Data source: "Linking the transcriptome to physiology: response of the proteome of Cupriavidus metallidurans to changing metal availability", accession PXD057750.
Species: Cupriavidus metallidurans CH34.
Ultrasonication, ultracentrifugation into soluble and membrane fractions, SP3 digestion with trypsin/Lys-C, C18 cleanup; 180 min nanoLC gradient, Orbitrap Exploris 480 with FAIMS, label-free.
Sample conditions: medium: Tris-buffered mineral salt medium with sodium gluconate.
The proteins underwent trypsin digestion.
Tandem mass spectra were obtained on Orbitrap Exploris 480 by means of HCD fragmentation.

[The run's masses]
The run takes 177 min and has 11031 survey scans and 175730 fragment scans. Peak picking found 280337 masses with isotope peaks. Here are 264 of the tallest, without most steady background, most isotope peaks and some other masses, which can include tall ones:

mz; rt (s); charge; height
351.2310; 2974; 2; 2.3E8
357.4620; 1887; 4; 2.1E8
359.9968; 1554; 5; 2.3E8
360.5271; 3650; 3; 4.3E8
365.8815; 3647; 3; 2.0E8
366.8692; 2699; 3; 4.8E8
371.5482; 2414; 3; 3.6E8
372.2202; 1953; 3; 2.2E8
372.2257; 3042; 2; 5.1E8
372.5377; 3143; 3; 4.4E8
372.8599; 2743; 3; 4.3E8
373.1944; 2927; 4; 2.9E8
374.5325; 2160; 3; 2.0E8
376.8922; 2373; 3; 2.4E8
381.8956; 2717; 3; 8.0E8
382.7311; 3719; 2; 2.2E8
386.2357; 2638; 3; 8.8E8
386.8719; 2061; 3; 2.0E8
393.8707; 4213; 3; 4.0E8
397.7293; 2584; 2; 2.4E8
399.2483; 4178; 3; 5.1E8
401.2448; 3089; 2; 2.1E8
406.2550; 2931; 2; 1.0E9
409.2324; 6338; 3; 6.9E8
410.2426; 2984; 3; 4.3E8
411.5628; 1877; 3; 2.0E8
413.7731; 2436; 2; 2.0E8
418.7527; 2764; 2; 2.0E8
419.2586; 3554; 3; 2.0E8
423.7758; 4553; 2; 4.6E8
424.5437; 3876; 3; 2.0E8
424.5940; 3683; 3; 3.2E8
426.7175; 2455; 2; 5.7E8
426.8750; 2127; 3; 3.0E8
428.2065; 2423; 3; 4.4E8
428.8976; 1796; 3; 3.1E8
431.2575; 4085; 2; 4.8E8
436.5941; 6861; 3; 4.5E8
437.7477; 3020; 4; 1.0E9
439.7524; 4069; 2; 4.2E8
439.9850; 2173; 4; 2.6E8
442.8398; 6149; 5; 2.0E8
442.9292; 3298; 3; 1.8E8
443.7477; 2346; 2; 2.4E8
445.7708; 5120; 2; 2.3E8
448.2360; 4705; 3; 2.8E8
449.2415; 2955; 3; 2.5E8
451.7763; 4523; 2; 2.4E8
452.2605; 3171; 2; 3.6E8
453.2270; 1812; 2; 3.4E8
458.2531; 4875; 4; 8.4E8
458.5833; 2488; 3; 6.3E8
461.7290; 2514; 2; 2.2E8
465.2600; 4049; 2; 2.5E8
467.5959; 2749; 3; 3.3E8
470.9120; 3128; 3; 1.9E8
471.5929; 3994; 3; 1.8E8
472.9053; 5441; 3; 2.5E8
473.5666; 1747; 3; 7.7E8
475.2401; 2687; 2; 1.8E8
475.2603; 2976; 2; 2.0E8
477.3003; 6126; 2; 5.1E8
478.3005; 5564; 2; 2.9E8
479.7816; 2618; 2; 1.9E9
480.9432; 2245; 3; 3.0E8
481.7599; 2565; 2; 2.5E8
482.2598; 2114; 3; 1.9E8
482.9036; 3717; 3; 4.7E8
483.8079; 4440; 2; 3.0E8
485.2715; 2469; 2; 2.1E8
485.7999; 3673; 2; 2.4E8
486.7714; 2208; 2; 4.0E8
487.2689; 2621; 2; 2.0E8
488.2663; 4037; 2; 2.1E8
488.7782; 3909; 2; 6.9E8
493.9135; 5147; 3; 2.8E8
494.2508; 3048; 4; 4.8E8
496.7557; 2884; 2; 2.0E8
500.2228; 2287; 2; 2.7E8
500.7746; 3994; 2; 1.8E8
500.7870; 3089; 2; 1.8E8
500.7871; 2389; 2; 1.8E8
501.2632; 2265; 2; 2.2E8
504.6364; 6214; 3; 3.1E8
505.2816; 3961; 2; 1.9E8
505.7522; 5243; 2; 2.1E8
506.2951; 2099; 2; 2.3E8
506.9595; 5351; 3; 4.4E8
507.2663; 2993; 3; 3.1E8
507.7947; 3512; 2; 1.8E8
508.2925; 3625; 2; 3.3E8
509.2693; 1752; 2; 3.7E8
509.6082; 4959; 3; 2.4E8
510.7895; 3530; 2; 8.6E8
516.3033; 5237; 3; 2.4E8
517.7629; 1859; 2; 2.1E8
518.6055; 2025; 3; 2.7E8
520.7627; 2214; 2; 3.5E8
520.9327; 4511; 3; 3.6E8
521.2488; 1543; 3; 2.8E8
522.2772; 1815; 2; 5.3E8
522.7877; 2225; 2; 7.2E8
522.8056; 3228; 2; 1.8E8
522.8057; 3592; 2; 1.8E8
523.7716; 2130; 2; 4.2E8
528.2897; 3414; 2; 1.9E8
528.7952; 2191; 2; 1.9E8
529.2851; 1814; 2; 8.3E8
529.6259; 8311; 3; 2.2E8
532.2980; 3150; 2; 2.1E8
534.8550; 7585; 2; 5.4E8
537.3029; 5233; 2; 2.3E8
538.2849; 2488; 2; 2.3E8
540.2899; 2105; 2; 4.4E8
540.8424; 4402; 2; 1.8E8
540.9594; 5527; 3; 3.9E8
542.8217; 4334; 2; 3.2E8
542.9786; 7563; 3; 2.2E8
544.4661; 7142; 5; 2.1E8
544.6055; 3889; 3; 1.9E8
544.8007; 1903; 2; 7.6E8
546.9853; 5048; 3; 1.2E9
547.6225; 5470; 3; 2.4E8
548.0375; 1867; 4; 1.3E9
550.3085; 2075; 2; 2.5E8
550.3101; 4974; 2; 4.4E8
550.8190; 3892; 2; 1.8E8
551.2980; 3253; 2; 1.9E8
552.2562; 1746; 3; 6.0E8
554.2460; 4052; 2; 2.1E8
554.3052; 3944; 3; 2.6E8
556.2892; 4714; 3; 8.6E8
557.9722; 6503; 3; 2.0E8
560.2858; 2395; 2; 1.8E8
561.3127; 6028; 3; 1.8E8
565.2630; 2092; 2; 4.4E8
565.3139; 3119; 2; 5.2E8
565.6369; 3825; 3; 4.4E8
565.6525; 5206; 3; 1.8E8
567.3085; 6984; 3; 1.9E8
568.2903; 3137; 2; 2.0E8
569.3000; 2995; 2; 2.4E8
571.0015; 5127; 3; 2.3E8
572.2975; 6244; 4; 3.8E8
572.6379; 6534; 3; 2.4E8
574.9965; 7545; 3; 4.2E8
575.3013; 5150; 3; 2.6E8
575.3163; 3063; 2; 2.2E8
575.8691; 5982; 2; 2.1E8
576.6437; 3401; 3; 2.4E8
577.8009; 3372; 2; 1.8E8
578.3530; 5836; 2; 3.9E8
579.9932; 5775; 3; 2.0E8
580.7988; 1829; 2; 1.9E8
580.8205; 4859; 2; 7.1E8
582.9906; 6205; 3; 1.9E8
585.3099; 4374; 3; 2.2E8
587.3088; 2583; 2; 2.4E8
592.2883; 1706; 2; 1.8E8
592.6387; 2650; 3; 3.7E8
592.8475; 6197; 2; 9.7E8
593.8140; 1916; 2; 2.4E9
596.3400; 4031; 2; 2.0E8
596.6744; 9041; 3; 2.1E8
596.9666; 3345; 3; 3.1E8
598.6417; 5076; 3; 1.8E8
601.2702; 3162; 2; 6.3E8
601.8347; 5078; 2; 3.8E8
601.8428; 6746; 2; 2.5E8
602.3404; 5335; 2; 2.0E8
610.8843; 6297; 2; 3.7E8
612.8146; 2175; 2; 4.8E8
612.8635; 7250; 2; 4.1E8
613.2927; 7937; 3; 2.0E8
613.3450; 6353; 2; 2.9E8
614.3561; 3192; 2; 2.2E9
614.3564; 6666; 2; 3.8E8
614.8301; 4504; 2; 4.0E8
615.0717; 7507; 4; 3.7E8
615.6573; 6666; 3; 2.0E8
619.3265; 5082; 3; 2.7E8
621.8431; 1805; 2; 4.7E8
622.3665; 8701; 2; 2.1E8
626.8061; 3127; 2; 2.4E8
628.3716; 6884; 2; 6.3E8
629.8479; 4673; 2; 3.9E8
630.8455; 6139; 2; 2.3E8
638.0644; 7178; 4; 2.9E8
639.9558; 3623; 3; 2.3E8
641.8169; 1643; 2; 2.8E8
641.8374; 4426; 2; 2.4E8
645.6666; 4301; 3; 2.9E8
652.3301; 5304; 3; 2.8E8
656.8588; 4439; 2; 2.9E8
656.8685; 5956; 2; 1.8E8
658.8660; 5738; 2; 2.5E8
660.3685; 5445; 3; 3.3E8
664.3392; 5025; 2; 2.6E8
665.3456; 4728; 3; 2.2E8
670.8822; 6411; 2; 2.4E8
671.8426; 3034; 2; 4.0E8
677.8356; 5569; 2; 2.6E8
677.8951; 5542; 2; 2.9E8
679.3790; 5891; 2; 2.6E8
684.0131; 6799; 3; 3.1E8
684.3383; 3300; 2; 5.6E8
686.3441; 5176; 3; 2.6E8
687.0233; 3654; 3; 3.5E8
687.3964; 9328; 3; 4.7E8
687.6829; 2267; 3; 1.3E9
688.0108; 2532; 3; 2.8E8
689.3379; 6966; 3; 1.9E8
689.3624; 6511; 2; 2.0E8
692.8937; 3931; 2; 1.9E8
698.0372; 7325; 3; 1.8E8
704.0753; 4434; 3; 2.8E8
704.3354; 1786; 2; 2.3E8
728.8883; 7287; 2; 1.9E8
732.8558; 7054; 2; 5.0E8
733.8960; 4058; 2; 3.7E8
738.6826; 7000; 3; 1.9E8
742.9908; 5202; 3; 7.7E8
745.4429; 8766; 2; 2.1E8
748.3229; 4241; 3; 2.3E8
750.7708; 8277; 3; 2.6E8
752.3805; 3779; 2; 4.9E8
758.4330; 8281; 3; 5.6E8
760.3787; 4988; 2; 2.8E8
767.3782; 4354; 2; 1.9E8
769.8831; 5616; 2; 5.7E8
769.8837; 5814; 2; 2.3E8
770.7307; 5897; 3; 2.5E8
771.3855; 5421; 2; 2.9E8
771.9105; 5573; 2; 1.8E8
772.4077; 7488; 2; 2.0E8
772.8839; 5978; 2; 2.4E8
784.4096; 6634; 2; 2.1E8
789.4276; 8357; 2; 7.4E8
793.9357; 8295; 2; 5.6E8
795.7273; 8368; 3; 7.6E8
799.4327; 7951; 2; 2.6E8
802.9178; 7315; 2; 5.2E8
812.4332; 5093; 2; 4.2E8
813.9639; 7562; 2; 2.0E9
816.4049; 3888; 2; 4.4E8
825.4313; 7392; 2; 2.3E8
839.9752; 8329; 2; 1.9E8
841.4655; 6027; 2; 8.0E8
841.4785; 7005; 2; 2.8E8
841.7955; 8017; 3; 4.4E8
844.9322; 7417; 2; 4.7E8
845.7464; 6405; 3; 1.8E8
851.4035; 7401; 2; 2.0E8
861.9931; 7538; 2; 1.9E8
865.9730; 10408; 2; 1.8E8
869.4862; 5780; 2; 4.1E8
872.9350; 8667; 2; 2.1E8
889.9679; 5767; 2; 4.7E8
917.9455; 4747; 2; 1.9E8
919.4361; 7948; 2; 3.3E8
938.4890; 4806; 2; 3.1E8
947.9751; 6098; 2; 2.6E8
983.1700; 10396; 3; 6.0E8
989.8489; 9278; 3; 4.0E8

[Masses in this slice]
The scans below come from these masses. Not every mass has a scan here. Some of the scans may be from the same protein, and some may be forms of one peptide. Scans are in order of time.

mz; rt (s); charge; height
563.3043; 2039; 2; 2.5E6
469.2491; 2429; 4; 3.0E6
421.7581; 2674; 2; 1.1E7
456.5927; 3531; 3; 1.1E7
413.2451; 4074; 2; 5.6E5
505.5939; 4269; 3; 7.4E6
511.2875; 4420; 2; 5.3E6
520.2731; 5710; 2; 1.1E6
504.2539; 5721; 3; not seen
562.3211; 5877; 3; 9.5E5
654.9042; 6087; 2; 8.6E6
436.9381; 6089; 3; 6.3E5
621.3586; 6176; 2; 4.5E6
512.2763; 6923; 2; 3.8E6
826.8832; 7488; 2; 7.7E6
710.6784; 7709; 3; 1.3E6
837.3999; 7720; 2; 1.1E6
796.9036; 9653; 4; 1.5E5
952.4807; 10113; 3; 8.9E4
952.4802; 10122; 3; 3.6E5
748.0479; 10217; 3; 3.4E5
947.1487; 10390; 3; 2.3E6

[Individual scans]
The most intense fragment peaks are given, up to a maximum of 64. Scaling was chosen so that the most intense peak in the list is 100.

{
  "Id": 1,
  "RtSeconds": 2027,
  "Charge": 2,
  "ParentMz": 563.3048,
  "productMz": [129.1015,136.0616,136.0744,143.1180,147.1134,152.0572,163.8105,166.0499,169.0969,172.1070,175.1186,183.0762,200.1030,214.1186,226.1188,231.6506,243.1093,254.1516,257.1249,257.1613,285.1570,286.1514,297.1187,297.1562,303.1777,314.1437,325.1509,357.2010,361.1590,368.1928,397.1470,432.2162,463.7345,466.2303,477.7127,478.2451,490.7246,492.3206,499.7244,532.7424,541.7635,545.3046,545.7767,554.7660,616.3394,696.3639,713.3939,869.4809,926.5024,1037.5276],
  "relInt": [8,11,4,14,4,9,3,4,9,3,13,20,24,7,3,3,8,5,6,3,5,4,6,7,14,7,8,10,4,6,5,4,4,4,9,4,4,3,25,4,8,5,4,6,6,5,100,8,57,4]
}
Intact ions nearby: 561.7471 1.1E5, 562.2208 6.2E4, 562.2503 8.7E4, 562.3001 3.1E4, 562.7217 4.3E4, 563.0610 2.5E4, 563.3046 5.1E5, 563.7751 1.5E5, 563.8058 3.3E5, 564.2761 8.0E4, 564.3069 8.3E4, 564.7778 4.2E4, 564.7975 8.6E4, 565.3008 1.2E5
Top hit: AQGGVPAIEQR [confident, 99%]
Source protein: Phosphoserine aminotransferase (serC, Q1LQH5)
Peak identities: 169.10 (internal PA), 172.11 (a2), 175.12 (y1), 183.08 (b2-NH3), 200.10 (b2), 214.12 (internal GGV), 243.11 (internal QGG), 254.15 (internal GVP), 257.12 (b3), 286.15 (y2-NH3), 297.12 (b4-NH3), 303.18 (y2), 314.14 (b4), 357.20 (y6++), 432.22 (y3), 545.30 (y4), 616.34 (y5), 696.36 (y6-NH3), 713.39 (y6), 869.48 (y8), 926.50 (y9), 1037.53 (y10-NH3)

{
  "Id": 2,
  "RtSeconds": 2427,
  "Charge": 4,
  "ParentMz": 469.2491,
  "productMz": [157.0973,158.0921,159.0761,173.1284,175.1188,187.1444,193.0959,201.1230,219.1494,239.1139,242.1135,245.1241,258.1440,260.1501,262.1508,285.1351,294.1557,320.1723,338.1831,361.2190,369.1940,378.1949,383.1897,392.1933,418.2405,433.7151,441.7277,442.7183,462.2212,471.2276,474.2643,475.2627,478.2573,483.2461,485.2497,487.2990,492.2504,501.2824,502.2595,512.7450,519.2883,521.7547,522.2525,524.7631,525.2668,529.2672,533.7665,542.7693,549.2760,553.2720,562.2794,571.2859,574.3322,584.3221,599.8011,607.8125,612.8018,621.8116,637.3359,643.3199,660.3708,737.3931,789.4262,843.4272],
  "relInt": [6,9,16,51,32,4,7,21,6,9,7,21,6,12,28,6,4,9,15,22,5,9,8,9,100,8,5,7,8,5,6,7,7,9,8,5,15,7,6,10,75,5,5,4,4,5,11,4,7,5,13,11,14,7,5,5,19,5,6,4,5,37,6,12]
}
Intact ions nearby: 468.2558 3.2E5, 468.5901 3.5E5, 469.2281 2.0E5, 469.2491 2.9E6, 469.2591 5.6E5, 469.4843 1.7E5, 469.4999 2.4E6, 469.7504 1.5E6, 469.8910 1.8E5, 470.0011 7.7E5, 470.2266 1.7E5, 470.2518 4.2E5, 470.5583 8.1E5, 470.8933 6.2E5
Top hit: VTHVVSAMGTTGTITGVSR [likely, 75%]
Peak identities: 157.10 (internal GV), 158.09 (y1-NH3), 159.08 (internal SA), 173.13 (a2), 175.12 (y1), 201.12 (b2), 239.11 (internal TH), 245.12 (y2-NH3), 258.14 (internal VSA), 260.15 (y5++), 262.15 (y2), 320.17 (b3-H2O), 338.18 (b3), 361.22 (y3), 418.24 (y4), 441.73 (b9++), 483.25 (b10-H2O++), 492.25 (b10++), 501.28 (y5-H2O), 502.26 (y5-NH3), 519.29 (y5), 533.77 (b11-H2O++), 562.28 (b12-H2O++), 571.29 (b12++), 612.80 (b13-H2O++), 621.81 (b13++)

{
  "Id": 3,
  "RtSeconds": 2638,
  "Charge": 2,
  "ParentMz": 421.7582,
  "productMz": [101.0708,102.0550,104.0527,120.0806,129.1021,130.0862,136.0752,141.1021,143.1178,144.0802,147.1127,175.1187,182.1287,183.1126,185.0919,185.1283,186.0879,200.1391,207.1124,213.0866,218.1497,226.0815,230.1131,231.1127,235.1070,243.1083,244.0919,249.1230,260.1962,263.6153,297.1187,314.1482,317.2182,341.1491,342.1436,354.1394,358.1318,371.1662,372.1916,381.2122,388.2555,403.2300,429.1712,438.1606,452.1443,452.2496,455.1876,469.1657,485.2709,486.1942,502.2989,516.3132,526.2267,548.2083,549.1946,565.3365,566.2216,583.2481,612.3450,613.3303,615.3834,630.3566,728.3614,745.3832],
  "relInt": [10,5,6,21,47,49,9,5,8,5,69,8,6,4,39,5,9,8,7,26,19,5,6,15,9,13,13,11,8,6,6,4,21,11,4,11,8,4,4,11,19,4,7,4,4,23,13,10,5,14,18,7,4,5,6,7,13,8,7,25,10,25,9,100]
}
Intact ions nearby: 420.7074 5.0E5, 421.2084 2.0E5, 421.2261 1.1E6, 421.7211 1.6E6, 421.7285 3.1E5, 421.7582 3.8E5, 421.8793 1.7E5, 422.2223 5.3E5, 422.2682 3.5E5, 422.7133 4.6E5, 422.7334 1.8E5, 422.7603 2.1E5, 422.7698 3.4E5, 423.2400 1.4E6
Top hit: ANGLVQLK [probable, 90%]
Source protein: Phosphoserine aminotransferase (serC, Q1LQH5)
Peak identities: 101.07 (immonium Q), 129.10 (y1-H2O), 130.09 (y1-NH3), 147.11 (y1), 186.09 (b2), 226.08 (b3-NH3), 243.11 (b3), 260.20 (y2), 388.26 (y3)

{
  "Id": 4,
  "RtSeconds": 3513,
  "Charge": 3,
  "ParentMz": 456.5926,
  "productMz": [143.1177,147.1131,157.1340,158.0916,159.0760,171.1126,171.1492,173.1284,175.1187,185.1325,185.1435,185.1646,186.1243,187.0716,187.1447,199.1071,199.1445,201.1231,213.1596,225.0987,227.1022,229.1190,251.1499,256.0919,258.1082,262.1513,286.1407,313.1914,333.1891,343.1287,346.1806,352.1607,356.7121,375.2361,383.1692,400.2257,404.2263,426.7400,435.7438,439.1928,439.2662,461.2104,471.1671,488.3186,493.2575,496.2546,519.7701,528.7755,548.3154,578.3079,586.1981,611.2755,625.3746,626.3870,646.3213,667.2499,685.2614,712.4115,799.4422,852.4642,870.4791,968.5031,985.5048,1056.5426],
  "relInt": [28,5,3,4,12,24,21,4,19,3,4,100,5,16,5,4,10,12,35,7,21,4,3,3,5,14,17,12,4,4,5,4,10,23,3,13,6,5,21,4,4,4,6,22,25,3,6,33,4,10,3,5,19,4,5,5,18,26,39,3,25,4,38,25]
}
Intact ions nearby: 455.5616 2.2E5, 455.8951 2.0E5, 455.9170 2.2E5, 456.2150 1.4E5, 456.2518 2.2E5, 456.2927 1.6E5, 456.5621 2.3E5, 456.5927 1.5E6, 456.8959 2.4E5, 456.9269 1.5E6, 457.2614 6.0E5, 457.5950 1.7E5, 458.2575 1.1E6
Top hit: IVVADASSHILSR [confident, 99%]
Source protein: Phosphoserine aminotransferase (serC, Q1LQH5)
Peak identities: 143.12 (internal VA-CO), 158.09 (y1-NH3), 159.08 (internal AS), 171.11 (internal VA), 171.15 (internal VV-CO), 173.13 (internal LS-CO), 175.12 (y1), 185.16 (a2), 187.07 (internal AD), 199.14 (internal VV), 201.12 (internal LS), 213.16 (b2), 225.10 (internal SH), 251.15 (internal HI), 258.11 (internal ADA), 262.15 (y2), 286.14 (internal VAD), 313.19 (y5++), 356.71 (y6++), 375.24 (y3), 383.17 (internal ASSH), 400.23 (y7++), 426.74 (y8-H2O++), 435.74 (y8++), 488.32 (y4), 493.26 (y9++), 519.77 (y10-H2O++), 528.78 (y10++), 578.31 (y11++), 625.37 (y5), 712.41 (y6), 799.44 (y7), 852.46 (y8-H2O), 870.48 (y8), 985.50 (y9), 1056.54 (y10)

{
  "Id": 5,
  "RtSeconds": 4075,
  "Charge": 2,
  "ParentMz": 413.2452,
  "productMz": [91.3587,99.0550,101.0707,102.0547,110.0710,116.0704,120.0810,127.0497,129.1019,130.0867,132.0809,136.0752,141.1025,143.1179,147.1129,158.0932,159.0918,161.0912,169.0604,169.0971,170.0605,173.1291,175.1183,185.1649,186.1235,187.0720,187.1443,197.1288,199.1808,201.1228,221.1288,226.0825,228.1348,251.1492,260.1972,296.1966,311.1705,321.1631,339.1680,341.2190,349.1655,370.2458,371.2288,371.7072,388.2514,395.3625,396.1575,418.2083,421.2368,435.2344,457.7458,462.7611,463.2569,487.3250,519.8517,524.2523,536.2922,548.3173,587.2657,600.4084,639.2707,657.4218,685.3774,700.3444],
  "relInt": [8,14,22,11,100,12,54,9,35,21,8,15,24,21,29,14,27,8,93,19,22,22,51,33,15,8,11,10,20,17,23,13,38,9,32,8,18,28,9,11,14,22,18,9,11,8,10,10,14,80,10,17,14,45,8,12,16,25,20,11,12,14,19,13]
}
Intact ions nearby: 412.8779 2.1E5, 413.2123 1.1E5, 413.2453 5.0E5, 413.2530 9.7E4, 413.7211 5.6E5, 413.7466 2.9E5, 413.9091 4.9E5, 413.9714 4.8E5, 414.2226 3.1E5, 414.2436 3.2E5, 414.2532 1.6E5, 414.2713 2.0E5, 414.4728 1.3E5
Compared with scan 3, this peptide measures about 17.03 Da lighter. The peaks in common include scan 3's y1, y2 and y3. Moved by the same mass: that scan's b2 to 169.06, b3 to 226.08.
Top hit: AN[Ammonia-loss]GLVQLK [likely, 75%]
Source protein: Phosphoserine aminotransferase (serC, Q1LQH5), if the peptide is right
Peak identities: 101.07 (immonium Q), 129.10 (y1-H2O), 130.09 (y1-NH3), 147.11 (y1), 169.06 (b2), 226.08 (b3), 260.20 (y2), 311.17 (a4), 339.17 (b4), 341.22 (internal LVQ), 370.25 (y3-H2O), 371.23 (y3-NH3), 388.25 (y3), 487.33 (y4), 600.41 (y5)

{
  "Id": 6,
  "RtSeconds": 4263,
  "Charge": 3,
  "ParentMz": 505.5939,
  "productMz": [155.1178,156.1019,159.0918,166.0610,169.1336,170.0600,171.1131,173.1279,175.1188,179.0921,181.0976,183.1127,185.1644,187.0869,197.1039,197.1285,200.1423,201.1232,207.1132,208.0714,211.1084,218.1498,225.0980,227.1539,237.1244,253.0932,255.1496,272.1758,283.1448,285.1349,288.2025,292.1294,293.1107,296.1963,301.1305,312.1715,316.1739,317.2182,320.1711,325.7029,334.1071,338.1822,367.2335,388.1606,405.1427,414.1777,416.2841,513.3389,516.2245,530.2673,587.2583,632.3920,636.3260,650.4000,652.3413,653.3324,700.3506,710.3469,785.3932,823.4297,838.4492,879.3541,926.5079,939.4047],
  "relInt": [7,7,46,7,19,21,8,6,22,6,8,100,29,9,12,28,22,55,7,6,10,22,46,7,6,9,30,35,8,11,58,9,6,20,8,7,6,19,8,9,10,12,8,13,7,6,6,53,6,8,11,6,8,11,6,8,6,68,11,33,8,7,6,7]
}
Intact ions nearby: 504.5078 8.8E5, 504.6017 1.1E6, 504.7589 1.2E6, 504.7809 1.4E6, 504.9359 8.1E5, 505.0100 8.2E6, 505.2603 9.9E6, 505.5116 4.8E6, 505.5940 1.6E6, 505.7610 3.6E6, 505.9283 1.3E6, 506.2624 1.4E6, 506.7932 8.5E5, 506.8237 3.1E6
Top hit: unidentified
Some peaks fit a peptide that may have been co-isolated: EVLSHYQAYEFHPVVAK, charge 4, m/z 505.01; its peaks: 218.15 (y2), 317.22 (y3), 416.28 (y4), 513.34 (y5), 650.40 (y6), 926.51 (y8)

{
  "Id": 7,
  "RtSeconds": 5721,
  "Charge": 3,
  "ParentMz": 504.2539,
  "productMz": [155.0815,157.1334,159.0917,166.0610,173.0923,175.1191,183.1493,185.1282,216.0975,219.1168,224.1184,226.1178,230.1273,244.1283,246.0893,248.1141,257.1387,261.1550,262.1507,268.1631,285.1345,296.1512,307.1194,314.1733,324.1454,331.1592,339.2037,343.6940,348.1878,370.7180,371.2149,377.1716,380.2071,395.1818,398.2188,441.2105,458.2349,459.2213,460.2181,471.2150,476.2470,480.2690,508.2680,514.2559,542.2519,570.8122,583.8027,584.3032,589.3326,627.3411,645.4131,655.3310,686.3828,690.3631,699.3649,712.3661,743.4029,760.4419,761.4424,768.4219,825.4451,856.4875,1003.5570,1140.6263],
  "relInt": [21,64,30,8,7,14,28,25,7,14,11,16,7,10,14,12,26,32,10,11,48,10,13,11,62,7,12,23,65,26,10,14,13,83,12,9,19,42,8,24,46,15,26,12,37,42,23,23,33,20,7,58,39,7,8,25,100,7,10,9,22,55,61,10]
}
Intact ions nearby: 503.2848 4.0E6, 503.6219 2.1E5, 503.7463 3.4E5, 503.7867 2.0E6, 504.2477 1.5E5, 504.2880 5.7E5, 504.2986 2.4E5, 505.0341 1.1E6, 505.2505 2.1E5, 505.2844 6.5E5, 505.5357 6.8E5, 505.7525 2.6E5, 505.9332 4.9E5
Top hit: MNVPFFLRDESR [likely, 65%]
Source protein: Phosphoserine aminotransferase (serC, Q1LQH5), if the peptide is right
Peak identities: 175.12 (y1), 246.09 (b2), 262.15 (y2), 583.80 (y9++), 584.30 (y9++ M+1), 690.36 (y11++)
Looks chimeric with: IAWHFIGPLQSNK, charge 3, m/z 504.28; its peaks: 185.13 (b2), 261.16 (y2), 348.19 (y3), 476.25 (y4), 508.27 (b4), 589.33 (y5), 655.33 (b5), 686.38 (y6), 743.40 (y7), 768.42 (b6), 825.45 (b7), 856.49 (y8), 1003.56 (y9)

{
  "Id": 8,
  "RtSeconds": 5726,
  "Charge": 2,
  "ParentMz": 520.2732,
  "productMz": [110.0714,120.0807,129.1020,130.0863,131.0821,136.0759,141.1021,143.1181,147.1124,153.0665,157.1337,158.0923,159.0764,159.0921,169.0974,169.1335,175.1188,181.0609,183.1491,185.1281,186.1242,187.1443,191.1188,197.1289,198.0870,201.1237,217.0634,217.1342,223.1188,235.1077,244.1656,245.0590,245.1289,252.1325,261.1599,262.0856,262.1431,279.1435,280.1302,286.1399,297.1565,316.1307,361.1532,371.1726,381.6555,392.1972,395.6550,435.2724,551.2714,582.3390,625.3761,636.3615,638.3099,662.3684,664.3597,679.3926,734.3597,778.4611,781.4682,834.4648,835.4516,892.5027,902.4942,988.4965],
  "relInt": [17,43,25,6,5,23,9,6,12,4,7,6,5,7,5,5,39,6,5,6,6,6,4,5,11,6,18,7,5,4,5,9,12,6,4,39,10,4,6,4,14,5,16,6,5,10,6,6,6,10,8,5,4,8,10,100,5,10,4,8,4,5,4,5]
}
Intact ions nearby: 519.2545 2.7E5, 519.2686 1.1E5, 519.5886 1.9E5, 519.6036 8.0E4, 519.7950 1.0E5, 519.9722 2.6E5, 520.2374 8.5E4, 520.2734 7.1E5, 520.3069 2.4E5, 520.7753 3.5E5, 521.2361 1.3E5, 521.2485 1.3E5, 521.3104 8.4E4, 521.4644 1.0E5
Top hit: M[Oxidation]NVPFFLR [confident, 99%]
Source protein: Phosphoserine aminotransferase (serC, Q1LQH5)
Peak identities: 120.08 (immonium F), 158.09 (y1-NH3), 169.13 (internal VP-CO), 175.12 (y1), 197.13 (internal VP), 198.09 (b2-CH4SO), 217.13 (internal PF-CO), 245.06 (b2-NH3), 245.13 (internal PF), 261.16 (internal FL), 262.09 (b2), 297.16 (b3-CH4SO), 361.15 (b3), 392.20 (internal PFF), 435.27 (y3), 582.34 (y4), 662.37 (y5-NH3), 679.39 (y5), 778.46 (y6), 892.50 (y7)

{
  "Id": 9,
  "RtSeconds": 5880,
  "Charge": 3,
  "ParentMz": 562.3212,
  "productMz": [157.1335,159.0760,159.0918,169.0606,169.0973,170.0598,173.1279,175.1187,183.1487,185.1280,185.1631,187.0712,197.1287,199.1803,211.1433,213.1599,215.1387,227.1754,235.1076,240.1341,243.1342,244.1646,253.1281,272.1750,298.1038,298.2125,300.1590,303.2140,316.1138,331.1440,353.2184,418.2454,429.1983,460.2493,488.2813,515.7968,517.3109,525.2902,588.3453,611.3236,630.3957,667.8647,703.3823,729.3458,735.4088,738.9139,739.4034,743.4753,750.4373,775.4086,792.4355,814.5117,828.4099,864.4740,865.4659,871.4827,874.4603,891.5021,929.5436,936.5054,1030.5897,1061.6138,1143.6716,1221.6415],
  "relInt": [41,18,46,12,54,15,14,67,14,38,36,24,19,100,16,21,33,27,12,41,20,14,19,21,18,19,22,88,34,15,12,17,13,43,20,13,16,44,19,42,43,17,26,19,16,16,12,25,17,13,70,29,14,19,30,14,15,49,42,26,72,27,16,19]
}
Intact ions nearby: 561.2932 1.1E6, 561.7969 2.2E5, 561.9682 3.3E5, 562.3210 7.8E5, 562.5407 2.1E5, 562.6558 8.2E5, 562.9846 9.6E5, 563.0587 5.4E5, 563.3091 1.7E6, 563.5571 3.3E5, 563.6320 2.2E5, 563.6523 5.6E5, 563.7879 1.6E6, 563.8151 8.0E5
Top hit: ILEGEITDALLVDKR [confident, 99%]
Source protein: Enoyl-CoA hydratase (Rmet_4448, Q1LEW3)
Peak identities: 175.12 (y1), 199.18 (a2), 227.18 (b2), 298.10 (internal EGE-H2O), 298.21 (internal ALL), 303.21 (y2), 316.11 (internal EGE), 418.25 (y3), 429.20 (internal LEGE), 515.80 (y9++), 517.31 (y4), 630.40 (y5), 743.48 (y6), 814.51 (y7), 929.54 (y8), 1030.59 (y9), 1143.67 (y10)
Looks chimeric with: IPAALC[Carbamidomethyl]GIVGFKPTSR, charge 3, m/z 562.98; its peaks: 211.14 (b2), 353.22 (b4), 460.25 (y4), 588.35 (y5), 792.44 (y7), 891.50 (y8), 1061.61 (y10), 1221.64 (y11)

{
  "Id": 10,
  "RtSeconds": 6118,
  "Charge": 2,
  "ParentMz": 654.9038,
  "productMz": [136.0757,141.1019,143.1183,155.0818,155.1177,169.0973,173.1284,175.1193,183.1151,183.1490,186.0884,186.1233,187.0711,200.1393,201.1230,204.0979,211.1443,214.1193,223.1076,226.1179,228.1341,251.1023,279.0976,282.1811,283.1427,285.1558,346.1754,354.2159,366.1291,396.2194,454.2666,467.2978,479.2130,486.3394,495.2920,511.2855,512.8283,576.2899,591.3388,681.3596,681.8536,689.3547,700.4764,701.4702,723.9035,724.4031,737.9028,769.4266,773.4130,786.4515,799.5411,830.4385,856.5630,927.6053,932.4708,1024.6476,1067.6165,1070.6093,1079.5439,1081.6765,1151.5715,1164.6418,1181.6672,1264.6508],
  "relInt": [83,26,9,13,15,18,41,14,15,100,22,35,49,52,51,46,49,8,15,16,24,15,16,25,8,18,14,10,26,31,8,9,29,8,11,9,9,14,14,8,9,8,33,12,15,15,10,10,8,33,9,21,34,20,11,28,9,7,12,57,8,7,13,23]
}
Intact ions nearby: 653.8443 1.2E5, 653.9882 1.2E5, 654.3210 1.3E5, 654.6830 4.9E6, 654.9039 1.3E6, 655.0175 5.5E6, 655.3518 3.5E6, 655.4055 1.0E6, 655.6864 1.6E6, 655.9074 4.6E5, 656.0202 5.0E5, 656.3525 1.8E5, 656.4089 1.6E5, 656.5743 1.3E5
Top hit: NIGPAGVTIVIVR [confident, 99%]
Source protein: Phosphoserine aminotransferase (serC, Q1LQH5)
Peak identities: 175.12 (y1), 200.14 (a2), 226.12 (internal GPA), 228.13 (b2), 283.14 (internal GPAG), 285.16 (b3), 486.34 (y4), 512.83 (y10++), 700.48 (y6), 799.54 (y7), 856.56 (y8), 927.61 (y9), 1024.65 (y10), 1081.68 (y11)

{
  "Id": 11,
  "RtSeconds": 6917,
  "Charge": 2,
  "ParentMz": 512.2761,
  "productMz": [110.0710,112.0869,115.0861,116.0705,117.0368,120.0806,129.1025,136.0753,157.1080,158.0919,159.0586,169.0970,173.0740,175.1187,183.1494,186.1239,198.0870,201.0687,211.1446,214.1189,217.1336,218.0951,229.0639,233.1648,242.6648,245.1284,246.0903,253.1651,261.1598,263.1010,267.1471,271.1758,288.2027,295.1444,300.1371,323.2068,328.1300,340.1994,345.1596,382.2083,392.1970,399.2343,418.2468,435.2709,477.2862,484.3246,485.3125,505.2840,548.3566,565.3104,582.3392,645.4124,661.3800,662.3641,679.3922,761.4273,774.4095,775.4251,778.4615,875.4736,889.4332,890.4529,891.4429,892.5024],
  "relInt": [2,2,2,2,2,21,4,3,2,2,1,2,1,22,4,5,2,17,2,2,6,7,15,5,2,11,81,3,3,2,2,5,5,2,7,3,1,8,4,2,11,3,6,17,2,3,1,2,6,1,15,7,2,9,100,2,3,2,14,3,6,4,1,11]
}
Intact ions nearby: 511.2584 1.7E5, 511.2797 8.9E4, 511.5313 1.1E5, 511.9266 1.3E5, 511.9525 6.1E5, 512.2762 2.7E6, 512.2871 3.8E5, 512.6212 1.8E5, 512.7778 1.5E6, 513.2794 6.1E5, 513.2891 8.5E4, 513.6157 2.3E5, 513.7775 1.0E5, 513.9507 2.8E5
Relative to scan 8, this peptide measures about 15.99 Da lighter. Shared peaks include that scan's y1, y3, y4, y5, y6 and y7. Shifted by that mass: scan 8's b2 to 246.09, b3 to 345.16.
Top hit: MNVPFFLR [confident, 99%]
Source protein: Phosphoserine aminotransferase (serC, Q1LQH5)
Peak identities: 112.09 (immonium R-NH3), 120.08 (immonium F), 157.11 (y1-H2O), 158.09 (y1-NH3), 175.12 (y1), 186.12 (internal NV-CO), 214.12 (internal NV), 217.13 (internal PF-CO), 218.10 (a2), 229.06 (b2-NH3), 233.16 (internal FL-CO), 245.13 (internal PF), 246.09 (b2), 261.16 (internal FL), 267.15 (internal FF-CO), 271.18 (y2-NH3), 288.20 (y2), 295.14 (internal FF), 328.13 (b3-NH3), 340.20 (y5++), 345.16 (b3), 392.20 (internal PFF), 418.25 (y3-NH3), 435.27 (y3), 505.28 (internal PFFL), 565.31 (y4-NH3), 582.34 (y4), 662.36 (y5-NH3), 679.39 (y5), 761.43 (y6-NH3), 778.46 (y6), 875.47 (y7-NH3), 892.50 (y7)
Looks chimeric with: LREIFDDPLFIR, charge 3, m/z 511.95; its peaks: 399.23 (b3), 548.36 (y4), 645.41 (y5), 774.41 (b6)

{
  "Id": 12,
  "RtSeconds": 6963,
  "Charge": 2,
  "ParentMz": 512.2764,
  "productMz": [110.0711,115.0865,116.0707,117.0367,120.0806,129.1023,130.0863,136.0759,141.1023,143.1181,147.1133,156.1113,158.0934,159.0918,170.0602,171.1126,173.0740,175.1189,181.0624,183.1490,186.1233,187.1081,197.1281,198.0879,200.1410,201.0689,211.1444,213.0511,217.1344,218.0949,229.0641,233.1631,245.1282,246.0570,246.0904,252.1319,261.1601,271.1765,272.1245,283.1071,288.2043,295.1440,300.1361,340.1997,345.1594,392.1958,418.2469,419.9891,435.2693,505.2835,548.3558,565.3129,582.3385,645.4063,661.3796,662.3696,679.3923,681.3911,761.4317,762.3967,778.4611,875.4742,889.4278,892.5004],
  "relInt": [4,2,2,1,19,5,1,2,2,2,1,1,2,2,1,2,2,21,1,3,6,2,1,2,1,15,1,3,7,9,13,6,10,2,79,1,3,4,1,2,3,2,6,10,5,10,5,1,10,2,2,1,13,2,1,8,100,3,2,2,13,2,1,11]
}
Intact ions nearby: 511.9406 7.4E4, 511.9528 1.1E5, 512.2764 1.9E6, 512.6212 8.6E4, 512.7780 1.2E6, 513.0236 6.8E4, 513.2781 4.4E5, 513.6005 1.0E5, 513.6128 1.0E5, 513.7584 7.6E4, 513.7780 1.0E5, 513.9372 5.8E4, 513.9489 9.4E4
The same precursor as scan 11. The peaks in common include scan 11's y1, y2, y3, y4, y5, y5++, y6 and y7.
Top hit: MNVPFFLR [confident, 99%]
Source protein: Phosphoserine aminotransferase (serC, Q1LQH5)
Peak identities: 120.08 (immonium F), 158.09 (y1-NH3), 175.12 (y1), 197.13 (internal VP), 217.13 (internal PF-CO), 218.09 (a2), 229.06 (b2-NH3), 233.16 (internal FL-CO), 245.13 (internal PF), 246.09 (b2), 261.16 (internal FL), 271.18 (y2-NH3), 288.20 (y2), 295.14 (internal FF), 340.20 (y5++), 345.16 (b3), 392.20 (internal PFF), 418.25 (y3-NH3), 435.27 (y3), 505.28 (internal PFFL), 565.31 (y4-NH3), 582.34 (y4), 662.37 (y5-NH3), 679.39 (y5), 761.43 (y6-NH3), 778.46 (y6), 875.47 (y7-NH3), 892.50 (y7)

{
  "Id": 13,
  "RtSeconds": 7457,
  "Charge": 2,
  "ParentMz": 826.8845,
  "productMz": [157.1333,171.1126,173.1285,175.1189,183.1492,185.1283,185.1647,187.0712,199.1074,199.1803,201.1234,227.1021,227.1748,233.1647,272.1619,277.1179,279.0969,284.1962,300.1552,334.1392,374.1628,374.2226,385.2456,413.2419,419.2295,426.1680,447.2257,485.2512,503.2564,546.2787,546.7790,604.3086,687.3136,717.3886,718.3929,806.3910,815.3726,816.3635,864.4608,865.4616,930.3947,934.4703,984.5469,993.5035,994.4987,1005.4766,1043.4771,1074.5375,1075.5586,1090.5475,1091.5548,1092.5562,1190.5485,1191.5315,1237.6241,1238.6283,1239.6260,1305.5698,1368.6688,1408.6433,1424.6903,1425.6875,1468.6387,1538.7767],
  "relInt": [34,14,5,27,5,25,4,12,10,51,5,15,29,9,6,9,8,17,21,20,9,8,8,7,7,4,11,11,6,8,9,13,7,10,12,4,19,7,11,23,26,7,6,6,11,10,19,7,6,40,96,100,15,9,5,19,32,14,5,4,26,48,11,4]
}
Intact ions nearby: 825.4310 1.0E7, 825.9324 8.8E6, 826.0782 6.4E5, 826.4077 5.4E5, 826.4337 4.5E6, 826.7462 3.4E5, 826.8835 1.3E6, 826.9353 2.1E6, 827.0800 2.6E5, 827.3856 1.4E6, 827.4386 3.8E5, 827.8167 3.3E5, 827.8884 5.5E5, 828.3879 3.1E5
Top hit: ALYDFLDQSDFYR [confident, 99%]
Source protein: Phosphoserine aminotransferase (serC, Q1LQH5)
Peak identities: 157.13 (a2), 175.12 (y1), 185.13 (b2), 485.25 (y3), 687.31 (y5), 815.37 (y6), 930.39 (y7), 1043.48 (y8), 1190.55 (y9), 1305.57 (y10), 1468.64 (y11)
Looks chimeric with: ILGEFPEFLTEAQR, charge 2, m/z 825.43; its peaks: 227.17 (b2), 284.20 (b3), 413.24 (b4), 503.26 (y4), 604.31 (y5), 717.39 (y6), 864.46 (y7), 993.50 (y8), 1090.55 (y9), 1237.62 (y10)

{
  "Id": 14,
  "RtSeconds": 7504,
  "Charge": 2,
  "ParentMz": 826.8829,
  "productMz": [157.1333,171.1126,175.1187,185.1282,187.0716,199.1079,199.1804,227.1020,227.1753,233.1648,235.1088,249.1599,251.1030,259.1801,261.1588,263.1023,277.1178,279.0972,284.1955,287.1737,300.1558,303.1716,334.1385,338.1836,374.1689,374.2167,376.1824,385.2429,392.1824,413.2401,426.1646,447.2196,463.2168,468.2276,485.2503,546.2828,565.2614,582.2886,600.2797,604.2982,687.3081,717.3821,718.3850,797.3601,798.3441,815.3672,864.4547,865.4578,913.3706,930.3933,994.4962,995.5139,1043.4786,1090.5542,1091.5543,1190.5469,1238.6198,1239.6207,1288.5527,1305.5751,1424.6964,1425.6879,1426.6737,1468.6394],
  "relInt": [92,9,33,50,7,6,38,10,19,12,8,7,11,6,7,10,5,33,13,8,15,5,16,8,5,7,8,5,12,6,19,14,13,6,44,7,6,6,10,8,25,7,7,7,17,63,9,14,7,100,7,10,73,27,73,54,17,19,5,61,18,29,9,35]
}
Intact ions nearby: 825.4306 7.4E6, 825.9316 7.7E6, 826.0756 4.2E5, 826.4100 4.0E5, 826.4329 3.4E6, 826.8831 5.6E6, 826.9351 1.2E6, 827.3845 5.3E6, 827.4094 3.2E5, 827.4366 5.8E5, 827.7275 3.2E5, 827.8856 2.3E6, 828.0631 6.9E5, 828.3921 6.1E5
The same precursor as scan 13. Shared peaks include that scan's y3, y5, y6, y7, y8, y9, y10 and y11.
Top hit: ALYDFLDQSDFYR [confident, 99%]
Source protein: Phosphoserine aminotransferase (serC, Q1LQH5)
Peak identities: 157.13 (a2), 175.12 (y1), 185.13 (b2), 233.16 (internal FL-CO), 235.11 (internal DF-CO), 251.10 (internal YD-CO), 261.16 (internal FL), 263.10 (internal DF), 279.10 (internal YD), 338.18 (y2), 392.18 (internal LYD), 426.16 (internal YDF), 463.22 (b4), 468.23 (y3-NH3), 485.25 (y3), 600.28 (y4), 687.31 (y5), 797.36 (y6-H2O), 798.34 (y6-NH3), 815.37 (y6), 913.37 (y7-NH3), 930.39 (y7), 1043.48 (y8), 1190.55 (y9), 1288.55 (y10-NH3), 1305.58 (y10), 1468.64 (y11)
Looks chimeric with: ILGEFPEFLTEAQR, charge 2, m/z 825.43; its peaks: 227.18 (b2), 284.20 (b3), 374.22 (y3), 413.24 (b4), 864.45 (y7), 1090.55 (y9)

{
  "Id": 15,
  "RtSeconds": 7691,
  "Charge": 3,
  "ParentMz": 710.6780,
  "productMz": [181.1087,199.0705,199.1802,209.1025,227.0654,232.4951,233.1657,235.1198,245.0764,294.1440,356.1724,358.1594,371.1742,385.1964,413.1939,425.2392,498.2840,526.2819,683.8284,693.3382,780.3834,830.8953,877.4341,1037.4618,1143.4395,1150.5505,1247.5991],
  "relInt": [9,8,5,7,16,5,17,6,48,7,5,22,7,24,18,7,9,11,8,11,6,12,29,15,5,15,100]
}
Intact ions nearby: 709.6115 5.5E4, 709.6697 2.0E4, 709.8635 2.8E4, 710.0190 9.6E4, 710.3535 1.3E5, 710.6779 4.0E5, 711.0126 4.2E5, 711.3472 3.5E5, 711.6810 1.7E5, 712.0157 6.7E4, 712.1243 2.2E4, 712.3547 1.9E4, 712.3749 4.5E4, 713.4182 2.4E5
Top hit: EDLIGFAHPLC[Carbamidomethyl]PSAFNWR [probable, 90%]
Source protein: Phosphoserine aminotransferase (serC, Q1LQH5)
Peak identities: 181.11 (internal AH-CO), 209.10 (internal AH), 227.07 (b2-H2O), 235.12 (internal HP), 245.08 (b2), 356.17 (internal FAH), 358.16 (b3), 371.17 (internal PLC[Carbamidomethyl]), 413.19 (internal GFAH), 683.83 (y11-H2O++), 693.34 (y5), 780.38 (y6), 877.43 (y7), 1037.46 (y8), 1150.55 (y9), 1247.60 (y10)

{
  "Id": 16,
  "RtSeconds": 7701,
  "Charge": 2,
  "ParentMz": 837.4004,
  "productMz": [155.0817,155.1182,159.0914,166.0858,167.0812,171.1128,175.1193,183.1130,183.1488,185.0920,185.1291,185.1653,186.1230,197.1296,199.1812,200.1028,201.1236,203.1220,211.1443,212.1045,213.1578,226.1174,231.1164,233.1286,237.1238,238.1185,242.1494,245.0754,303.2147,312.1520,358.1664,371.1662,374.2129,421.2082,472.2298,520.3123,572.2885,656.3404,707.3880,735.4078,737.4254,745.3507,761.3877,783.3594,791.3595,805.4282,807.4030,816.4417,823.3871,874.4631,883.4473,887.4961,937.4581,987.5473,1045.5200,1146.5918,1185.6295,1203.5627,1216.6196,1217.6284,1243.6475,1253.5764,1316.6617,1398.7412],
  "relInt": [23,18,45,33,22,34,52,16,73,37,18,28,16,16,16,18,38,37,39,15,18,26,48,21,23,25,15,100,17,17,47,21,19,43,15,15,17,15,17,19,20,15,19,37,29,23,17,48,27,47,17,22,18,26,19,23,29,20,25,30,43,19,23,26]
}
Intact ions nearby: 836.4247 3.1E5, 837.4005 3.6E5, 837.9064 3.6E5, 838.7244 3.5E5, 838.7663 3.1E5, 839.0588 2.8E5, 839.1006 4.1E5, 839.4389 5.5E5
Relative to scan 15, this peptide measures about 456.23 Da lighter. The peaks in common include that scan's b2 and b3. Shifted by that mass: scan 15's y7 to 421.21 (y4 here).
Top hit: EDLIGFAHPLC[Carbamidomethyl]PSAF [confident, 99%]
Source protein: Phosphoserine aminotransferase (serC, Q1LQH5)
Peak identities: 166.09 (y1), 237.12 (y2), 245.08 (b2), 358.17 (b3), 421.21 (y4), 883.45 (b8), 1203.56 (y11), 1253.58 (b11), 1316.66 (y12)

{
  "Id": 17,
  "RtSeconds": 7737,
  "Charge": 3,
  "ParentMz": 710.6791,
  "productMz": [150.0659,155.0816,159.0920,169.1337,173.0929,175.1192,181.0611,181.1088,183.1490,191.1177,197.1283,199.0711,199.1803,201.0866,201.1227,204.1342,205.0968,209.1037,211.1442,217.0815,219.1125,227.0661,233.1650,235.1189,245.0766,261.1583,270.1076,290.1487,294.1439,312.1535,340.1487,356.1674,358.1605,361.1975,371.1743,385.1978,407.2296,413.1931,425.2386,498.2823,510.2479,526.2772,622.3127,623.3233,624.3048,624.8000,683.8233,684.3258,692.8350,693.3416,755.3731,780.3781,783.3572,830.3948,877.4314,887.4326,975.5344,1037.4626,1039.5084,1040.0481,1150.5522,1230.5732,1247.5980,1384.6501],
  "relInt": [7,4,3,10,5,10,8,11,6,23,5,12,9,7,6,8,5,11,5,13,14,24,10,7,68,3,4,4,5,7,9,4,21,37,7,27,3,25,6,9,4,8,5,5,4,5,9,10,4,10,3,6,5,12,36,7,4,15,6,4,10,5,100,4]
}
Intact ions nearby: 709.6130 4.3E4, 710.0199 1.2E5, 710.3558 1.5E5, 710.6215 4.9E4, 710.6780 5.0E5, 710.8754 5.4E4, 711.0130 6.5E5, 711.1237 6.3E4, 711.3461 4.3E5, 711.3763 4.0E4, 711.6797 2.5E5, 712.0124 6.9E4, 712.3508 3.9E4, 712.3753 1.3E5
Same precursor as scan 15. Shared peaks include scan 15's b2, b3, y5, y6, y7, y8, y9 and y10.
Top hit: EDLIGFAHPLC[Carbamidomethyl]PSAFNWR [confident, 99%]
Source protein: Phosphoserine aminotransferase (serC, Q1LQH5)
Peak identities: 159.09 (immonium W), 175.12 (y1), 181.11 (internal AH-CO), 183.15 (internal PL-CO), 191.12 (internal FA-CO), 205.10 (internal GF), 209.10 (internal AH), 211.14 (internal PL), 217.08 (a2), 219.11 (internal FA), 227.07 (b2-H2O), 235.12 (internal HP), 245.08 (b2), 340.15 (b3-H2O), 358.16 (b3), 361.20 (y2), 371.17 (internal PLC[Carbamidomethyl]), 413.19 (internal GFAH), 622.31 (y4), 624.30 (y10++), 683.82 (y11-H2O++), 684.33 (y11-H2O++ M+1), 692.84 (y11++), 693.34 (y5), 780.38 (y6), 830.39 (y14++), 877.43 (y7), 1037.46 (y8), 1150.55 (y9), 1230.57 (y10-NH3), 1247.60 (y10), 1384.65 (y11)

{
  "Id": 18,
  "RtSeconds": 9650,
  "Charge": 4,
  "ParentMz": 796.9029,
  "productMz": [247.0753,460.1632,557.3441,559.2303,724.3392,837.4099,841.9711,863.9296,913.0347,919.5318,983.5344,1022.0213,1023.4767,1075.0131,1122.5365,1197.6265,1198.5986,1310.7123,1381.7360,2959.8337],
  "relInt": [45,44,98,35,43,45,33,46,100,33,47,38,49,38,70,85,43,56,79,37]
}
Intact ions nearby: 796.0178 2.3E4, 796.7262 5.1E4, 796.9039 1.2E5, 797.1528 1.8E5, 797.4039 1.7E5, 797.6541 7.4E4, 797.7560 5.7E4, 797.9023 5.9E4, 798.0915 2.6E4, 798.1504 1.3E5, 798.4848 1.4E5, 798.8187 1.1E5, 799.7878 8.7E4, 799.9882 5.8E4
Top hit: SGDEAVAAYEQVAEAAQLALYDYAKPTLAR [possible, 60%]
Source protein: Enoyl-CoA hydratase (Rmet_4448, Q1LEW3), if the peptide is right
Peak identities: 460.16 (b5), 557.34 (y5), 559.23 (b6), 919.53 (y8), 1197.63 (y10), 1310.71 (y11), 1381.74 (y12)

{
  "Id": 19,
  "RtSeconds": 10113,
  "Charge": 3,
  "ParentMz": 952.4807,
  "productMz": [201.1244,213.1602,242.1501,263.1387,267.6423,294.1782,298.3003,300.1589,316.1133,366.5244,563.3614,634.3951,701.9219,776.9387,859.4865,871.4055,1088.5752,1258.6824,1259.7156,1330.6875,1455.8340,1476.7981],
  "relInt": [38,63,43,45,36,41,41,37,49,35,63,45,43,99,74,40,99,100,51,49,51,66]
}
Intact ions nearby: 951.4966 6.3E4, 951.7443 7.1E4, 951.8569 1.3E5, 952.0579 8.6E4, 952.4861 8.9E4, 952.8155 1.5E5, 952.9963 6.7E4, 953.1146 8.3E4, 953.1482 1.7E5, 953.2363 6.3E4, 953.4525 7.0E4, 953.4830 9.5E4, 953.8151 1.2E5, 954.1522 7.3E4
Top hit: LVAEYDSM[Oxidation]YNTPPTYAIYIAGLVFK [probable, 90%]
Source protein: Phosphoserine aminotransferase (serC, Q1LQH5)
Peak identities: 213.16 (b2), 242.15 (internal IAG), 294.18 (y2), 300.16 (internal VAE), 563.36 (y5), 634.40 (y6), 776.94 (y14++), 1455.83 (y13)

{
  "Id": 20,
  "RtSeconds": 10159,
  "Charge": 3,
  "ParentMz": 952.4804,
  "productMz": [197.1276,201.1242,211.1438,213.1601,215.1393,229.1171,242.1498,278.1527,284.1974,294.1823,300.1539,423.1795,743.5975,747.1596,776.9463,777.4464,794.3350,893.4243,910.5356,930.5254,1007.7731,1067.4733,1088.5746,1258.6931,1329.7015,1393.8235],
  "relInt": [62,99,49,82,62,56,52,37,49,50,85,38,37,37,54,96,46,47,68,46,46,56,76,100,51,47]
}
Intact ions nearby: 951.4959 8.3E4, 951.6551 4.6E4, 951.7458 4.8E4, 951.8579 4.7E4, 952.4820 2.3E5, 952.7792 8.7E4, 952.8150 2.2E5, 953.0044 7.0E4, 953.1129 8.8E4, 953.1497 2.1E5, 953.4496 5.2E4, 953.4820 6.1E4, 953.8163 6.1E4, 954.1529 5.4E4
Same precursor as scan 19. Shared peaks include scan 19's b2, y2 and y14++.
Top hit: LVAEYDSM[Oxidation]YNTPPTYAIYIAGLVFK [probable, 90%]
Source protein: Phosphoserine aminotransferase (serC, Q1LQH5)
Peak identities: 197.13 (y3++), 213.16 (b2), 242.15 (internal IAG), 284.20 (b3), 294.18 (y2), 300.15 (internal VAE), 776.95 (y14++), 777.45 (y14++ M+1), 910.54 (y8)

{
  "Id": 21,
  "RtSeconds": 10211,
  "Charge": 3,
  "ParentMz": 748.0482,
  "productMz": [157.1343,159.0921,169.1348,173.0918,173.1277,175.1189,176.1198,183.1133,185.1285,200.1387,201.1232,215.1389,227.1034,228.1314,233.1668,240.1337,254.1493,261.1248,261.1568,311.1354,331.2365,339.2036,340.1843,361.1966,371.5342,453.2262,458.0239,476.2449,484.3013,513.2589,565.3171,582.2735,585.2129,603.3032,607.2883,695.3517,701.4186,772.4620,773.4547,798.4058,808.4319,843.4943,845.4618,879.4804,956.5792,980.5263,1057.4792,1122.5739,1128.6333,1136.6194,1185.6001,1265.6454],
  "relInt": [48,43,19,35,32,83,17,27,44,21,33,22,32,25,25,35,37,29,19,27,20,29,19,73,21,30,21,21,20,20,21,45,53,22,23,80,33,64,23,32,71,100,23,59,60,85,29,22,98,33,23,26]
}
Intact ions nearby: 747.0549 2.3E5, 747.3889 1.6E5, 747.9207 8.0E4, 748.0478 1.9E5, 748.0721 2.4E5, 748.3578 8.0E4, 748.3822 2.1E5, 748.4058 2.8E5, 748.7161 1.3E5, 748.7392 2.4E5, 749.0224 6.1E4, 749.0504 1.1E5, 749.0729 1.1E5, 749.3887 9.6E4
Top hit: ASIYNAM[Oxidation]PLEGVTALIEFMR [probable, 90%]
Source protein: Phosphoserine aminotransferase (serC, Q1LQH5)
Peak identities: 175.12 (y1), 176.12 (y1 M+1), 254.15 (b3-H2O), 340.18 (internal PLE), 453.23 (y3), 582.27 (y4), 695.35 (y5), 808.43 (y6), 879.48 (y7), 980.53 (y8), 1136.62 (y10), 1265.65 (y11)

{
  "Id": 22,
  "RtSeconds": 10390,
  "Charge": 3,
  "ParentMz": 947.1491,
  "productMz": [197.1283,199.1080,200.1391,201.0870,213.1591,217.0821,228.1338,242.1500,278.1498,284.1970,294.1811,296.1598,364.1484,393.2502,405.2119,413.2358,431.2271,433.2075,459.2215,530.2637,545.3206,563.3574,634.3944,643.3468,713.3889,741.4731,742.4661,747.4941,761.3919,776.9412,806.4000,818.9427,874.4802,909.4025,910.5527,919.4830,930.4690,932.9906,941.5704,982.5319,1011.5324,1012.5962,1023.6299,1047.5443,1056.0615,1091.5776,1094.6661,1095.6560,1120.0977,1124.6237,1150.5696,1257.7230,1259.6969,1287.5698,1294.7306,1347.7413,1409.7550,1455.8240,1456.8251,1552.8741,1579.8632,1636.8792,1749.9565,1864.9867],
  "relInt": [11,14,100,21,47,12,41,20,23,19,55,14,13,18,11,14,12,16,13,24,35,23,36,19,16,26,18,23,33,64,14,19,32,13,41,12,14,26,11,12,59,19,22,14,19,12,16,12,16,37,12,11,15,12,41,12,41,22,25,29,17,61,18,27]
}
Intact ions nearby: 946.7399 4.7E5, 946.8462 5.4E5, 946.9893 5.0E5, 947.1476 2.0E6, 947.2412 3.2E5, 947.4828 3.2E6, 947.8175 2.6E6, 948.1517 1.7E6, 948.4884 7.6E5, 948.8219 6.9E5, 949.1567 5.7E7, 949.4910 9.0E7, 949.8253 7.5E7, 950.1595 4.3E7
Relative to scan 20, the neutral mass is about 15.99 Da lighter. The peaks in common include that scan's b2, b3, y2, y3++, y8 and y14++.
Top hit: LVAEYDSMYNTPPTYAIYIAGLVFK [confident, 99%]
Source protein: Phosphoserine aminotransferase (serC, Q1LQH5)
Peak identities: 197.13 (y3++), 213.16 (b2), 242.15 (internal IAG), 278.15 (internal TPP-H2O), 284.20 (b3), 294.18 (y2), 296.16 (internal TPP), 364.15 (internal AEY), 393.25 (y3), 405.21 (internal YIAG), 413.24 (b4), 433.21 (internal PTYA), 459.22 (internal PPTY), 530.26 (internal PPTYA), 563.36 (y5), 634.39 (y6), 643.35 (internal PPTYAI), 776.94 (y14++), 818.94 (y15-NH3++), 909.40 (b8), 910.55 (y8), 1023.63 (y9), 1094.67 (y10), 1257.72 (y11), 1287.57 (b11), 1455.82 (y13), 1456.83 (y13 M+1), 1552.87 (y14), 1636.88 (y15-NH3), 1749.96 (y16-H2O)

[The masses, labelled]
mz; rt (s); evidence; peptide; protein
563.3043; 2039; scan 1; AQGGVPAIEQR; serC
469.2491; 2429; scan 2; VTHVVSAMGTTGTITGVSR (uncertain); -
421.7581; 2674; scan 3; ANGLVQLK; serC
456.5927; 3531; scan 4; IVVADASSHILSR; serC
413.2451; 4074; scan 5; AN[Ammonia-loss]GLVQLK (uncertain); serC, if the peptide is right
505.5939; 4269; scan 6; unknown; -
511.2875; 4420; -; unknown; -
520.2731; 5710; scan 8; M[Oxidation]NVPFFLR; serC
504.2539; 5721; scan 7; MNVPFFLRDESR (uncertain); serC, if the peptide is right
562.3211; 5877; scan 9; ILEGEITDALLVDKR; Enoyl-CoA hydratase (Q1LEW3)
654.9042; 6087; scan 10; NIGPAGVTIVIVR; serC
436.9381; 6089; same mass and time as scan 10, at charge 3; NIGPAGVTIVIVR; serC
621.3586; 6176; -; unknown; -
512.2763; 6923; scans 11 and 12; MNVPFFLR; serC
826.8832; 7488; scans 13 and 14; ALYDFLDQSDFYR; serC
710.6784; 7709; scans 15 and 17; EDLIGFAHPLC[Carbamidomethyl]PSAFNWR; serC
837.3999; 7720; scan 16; EDLIGFAHPLC[Carbamidomethyl]PSAF; serC
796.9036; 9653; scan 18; SGDEAVAAYEQVAEAAQLALYDYAKPTLAR (uncertain); Enoyl-CoA hydratase (Q1LEW3), if the peptide is right
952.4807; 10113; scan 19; LVAEYDSM[Oxidation]YNTPPTYAIYIAGLVFK; serC
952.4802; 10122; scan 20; LVAEYDSM[Oxidation]YNTPPTYAIYIAGLVFK; serC
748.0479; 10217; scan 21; ASIYNAM[Oxidation]PLEGVTALIEFMR; serC
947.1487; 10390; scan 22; LVAEYDSMYNTPPTYAIYIAGLVFK; serC

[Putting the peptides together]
- Scans 1, 3, 4, 8, 10, 11, 12, 13, 14, 15, 16, 17, 19, 20, 21 and 22: 10 peptides of Phosphoserine aminotransferase (serC, Q1LQH5). These scans cover residues 195-207, 224-279, 283-293, 300-312, 323-330, 344-351 and 361-380 of its 387 residues. Scans 5 and 7 may belong here too.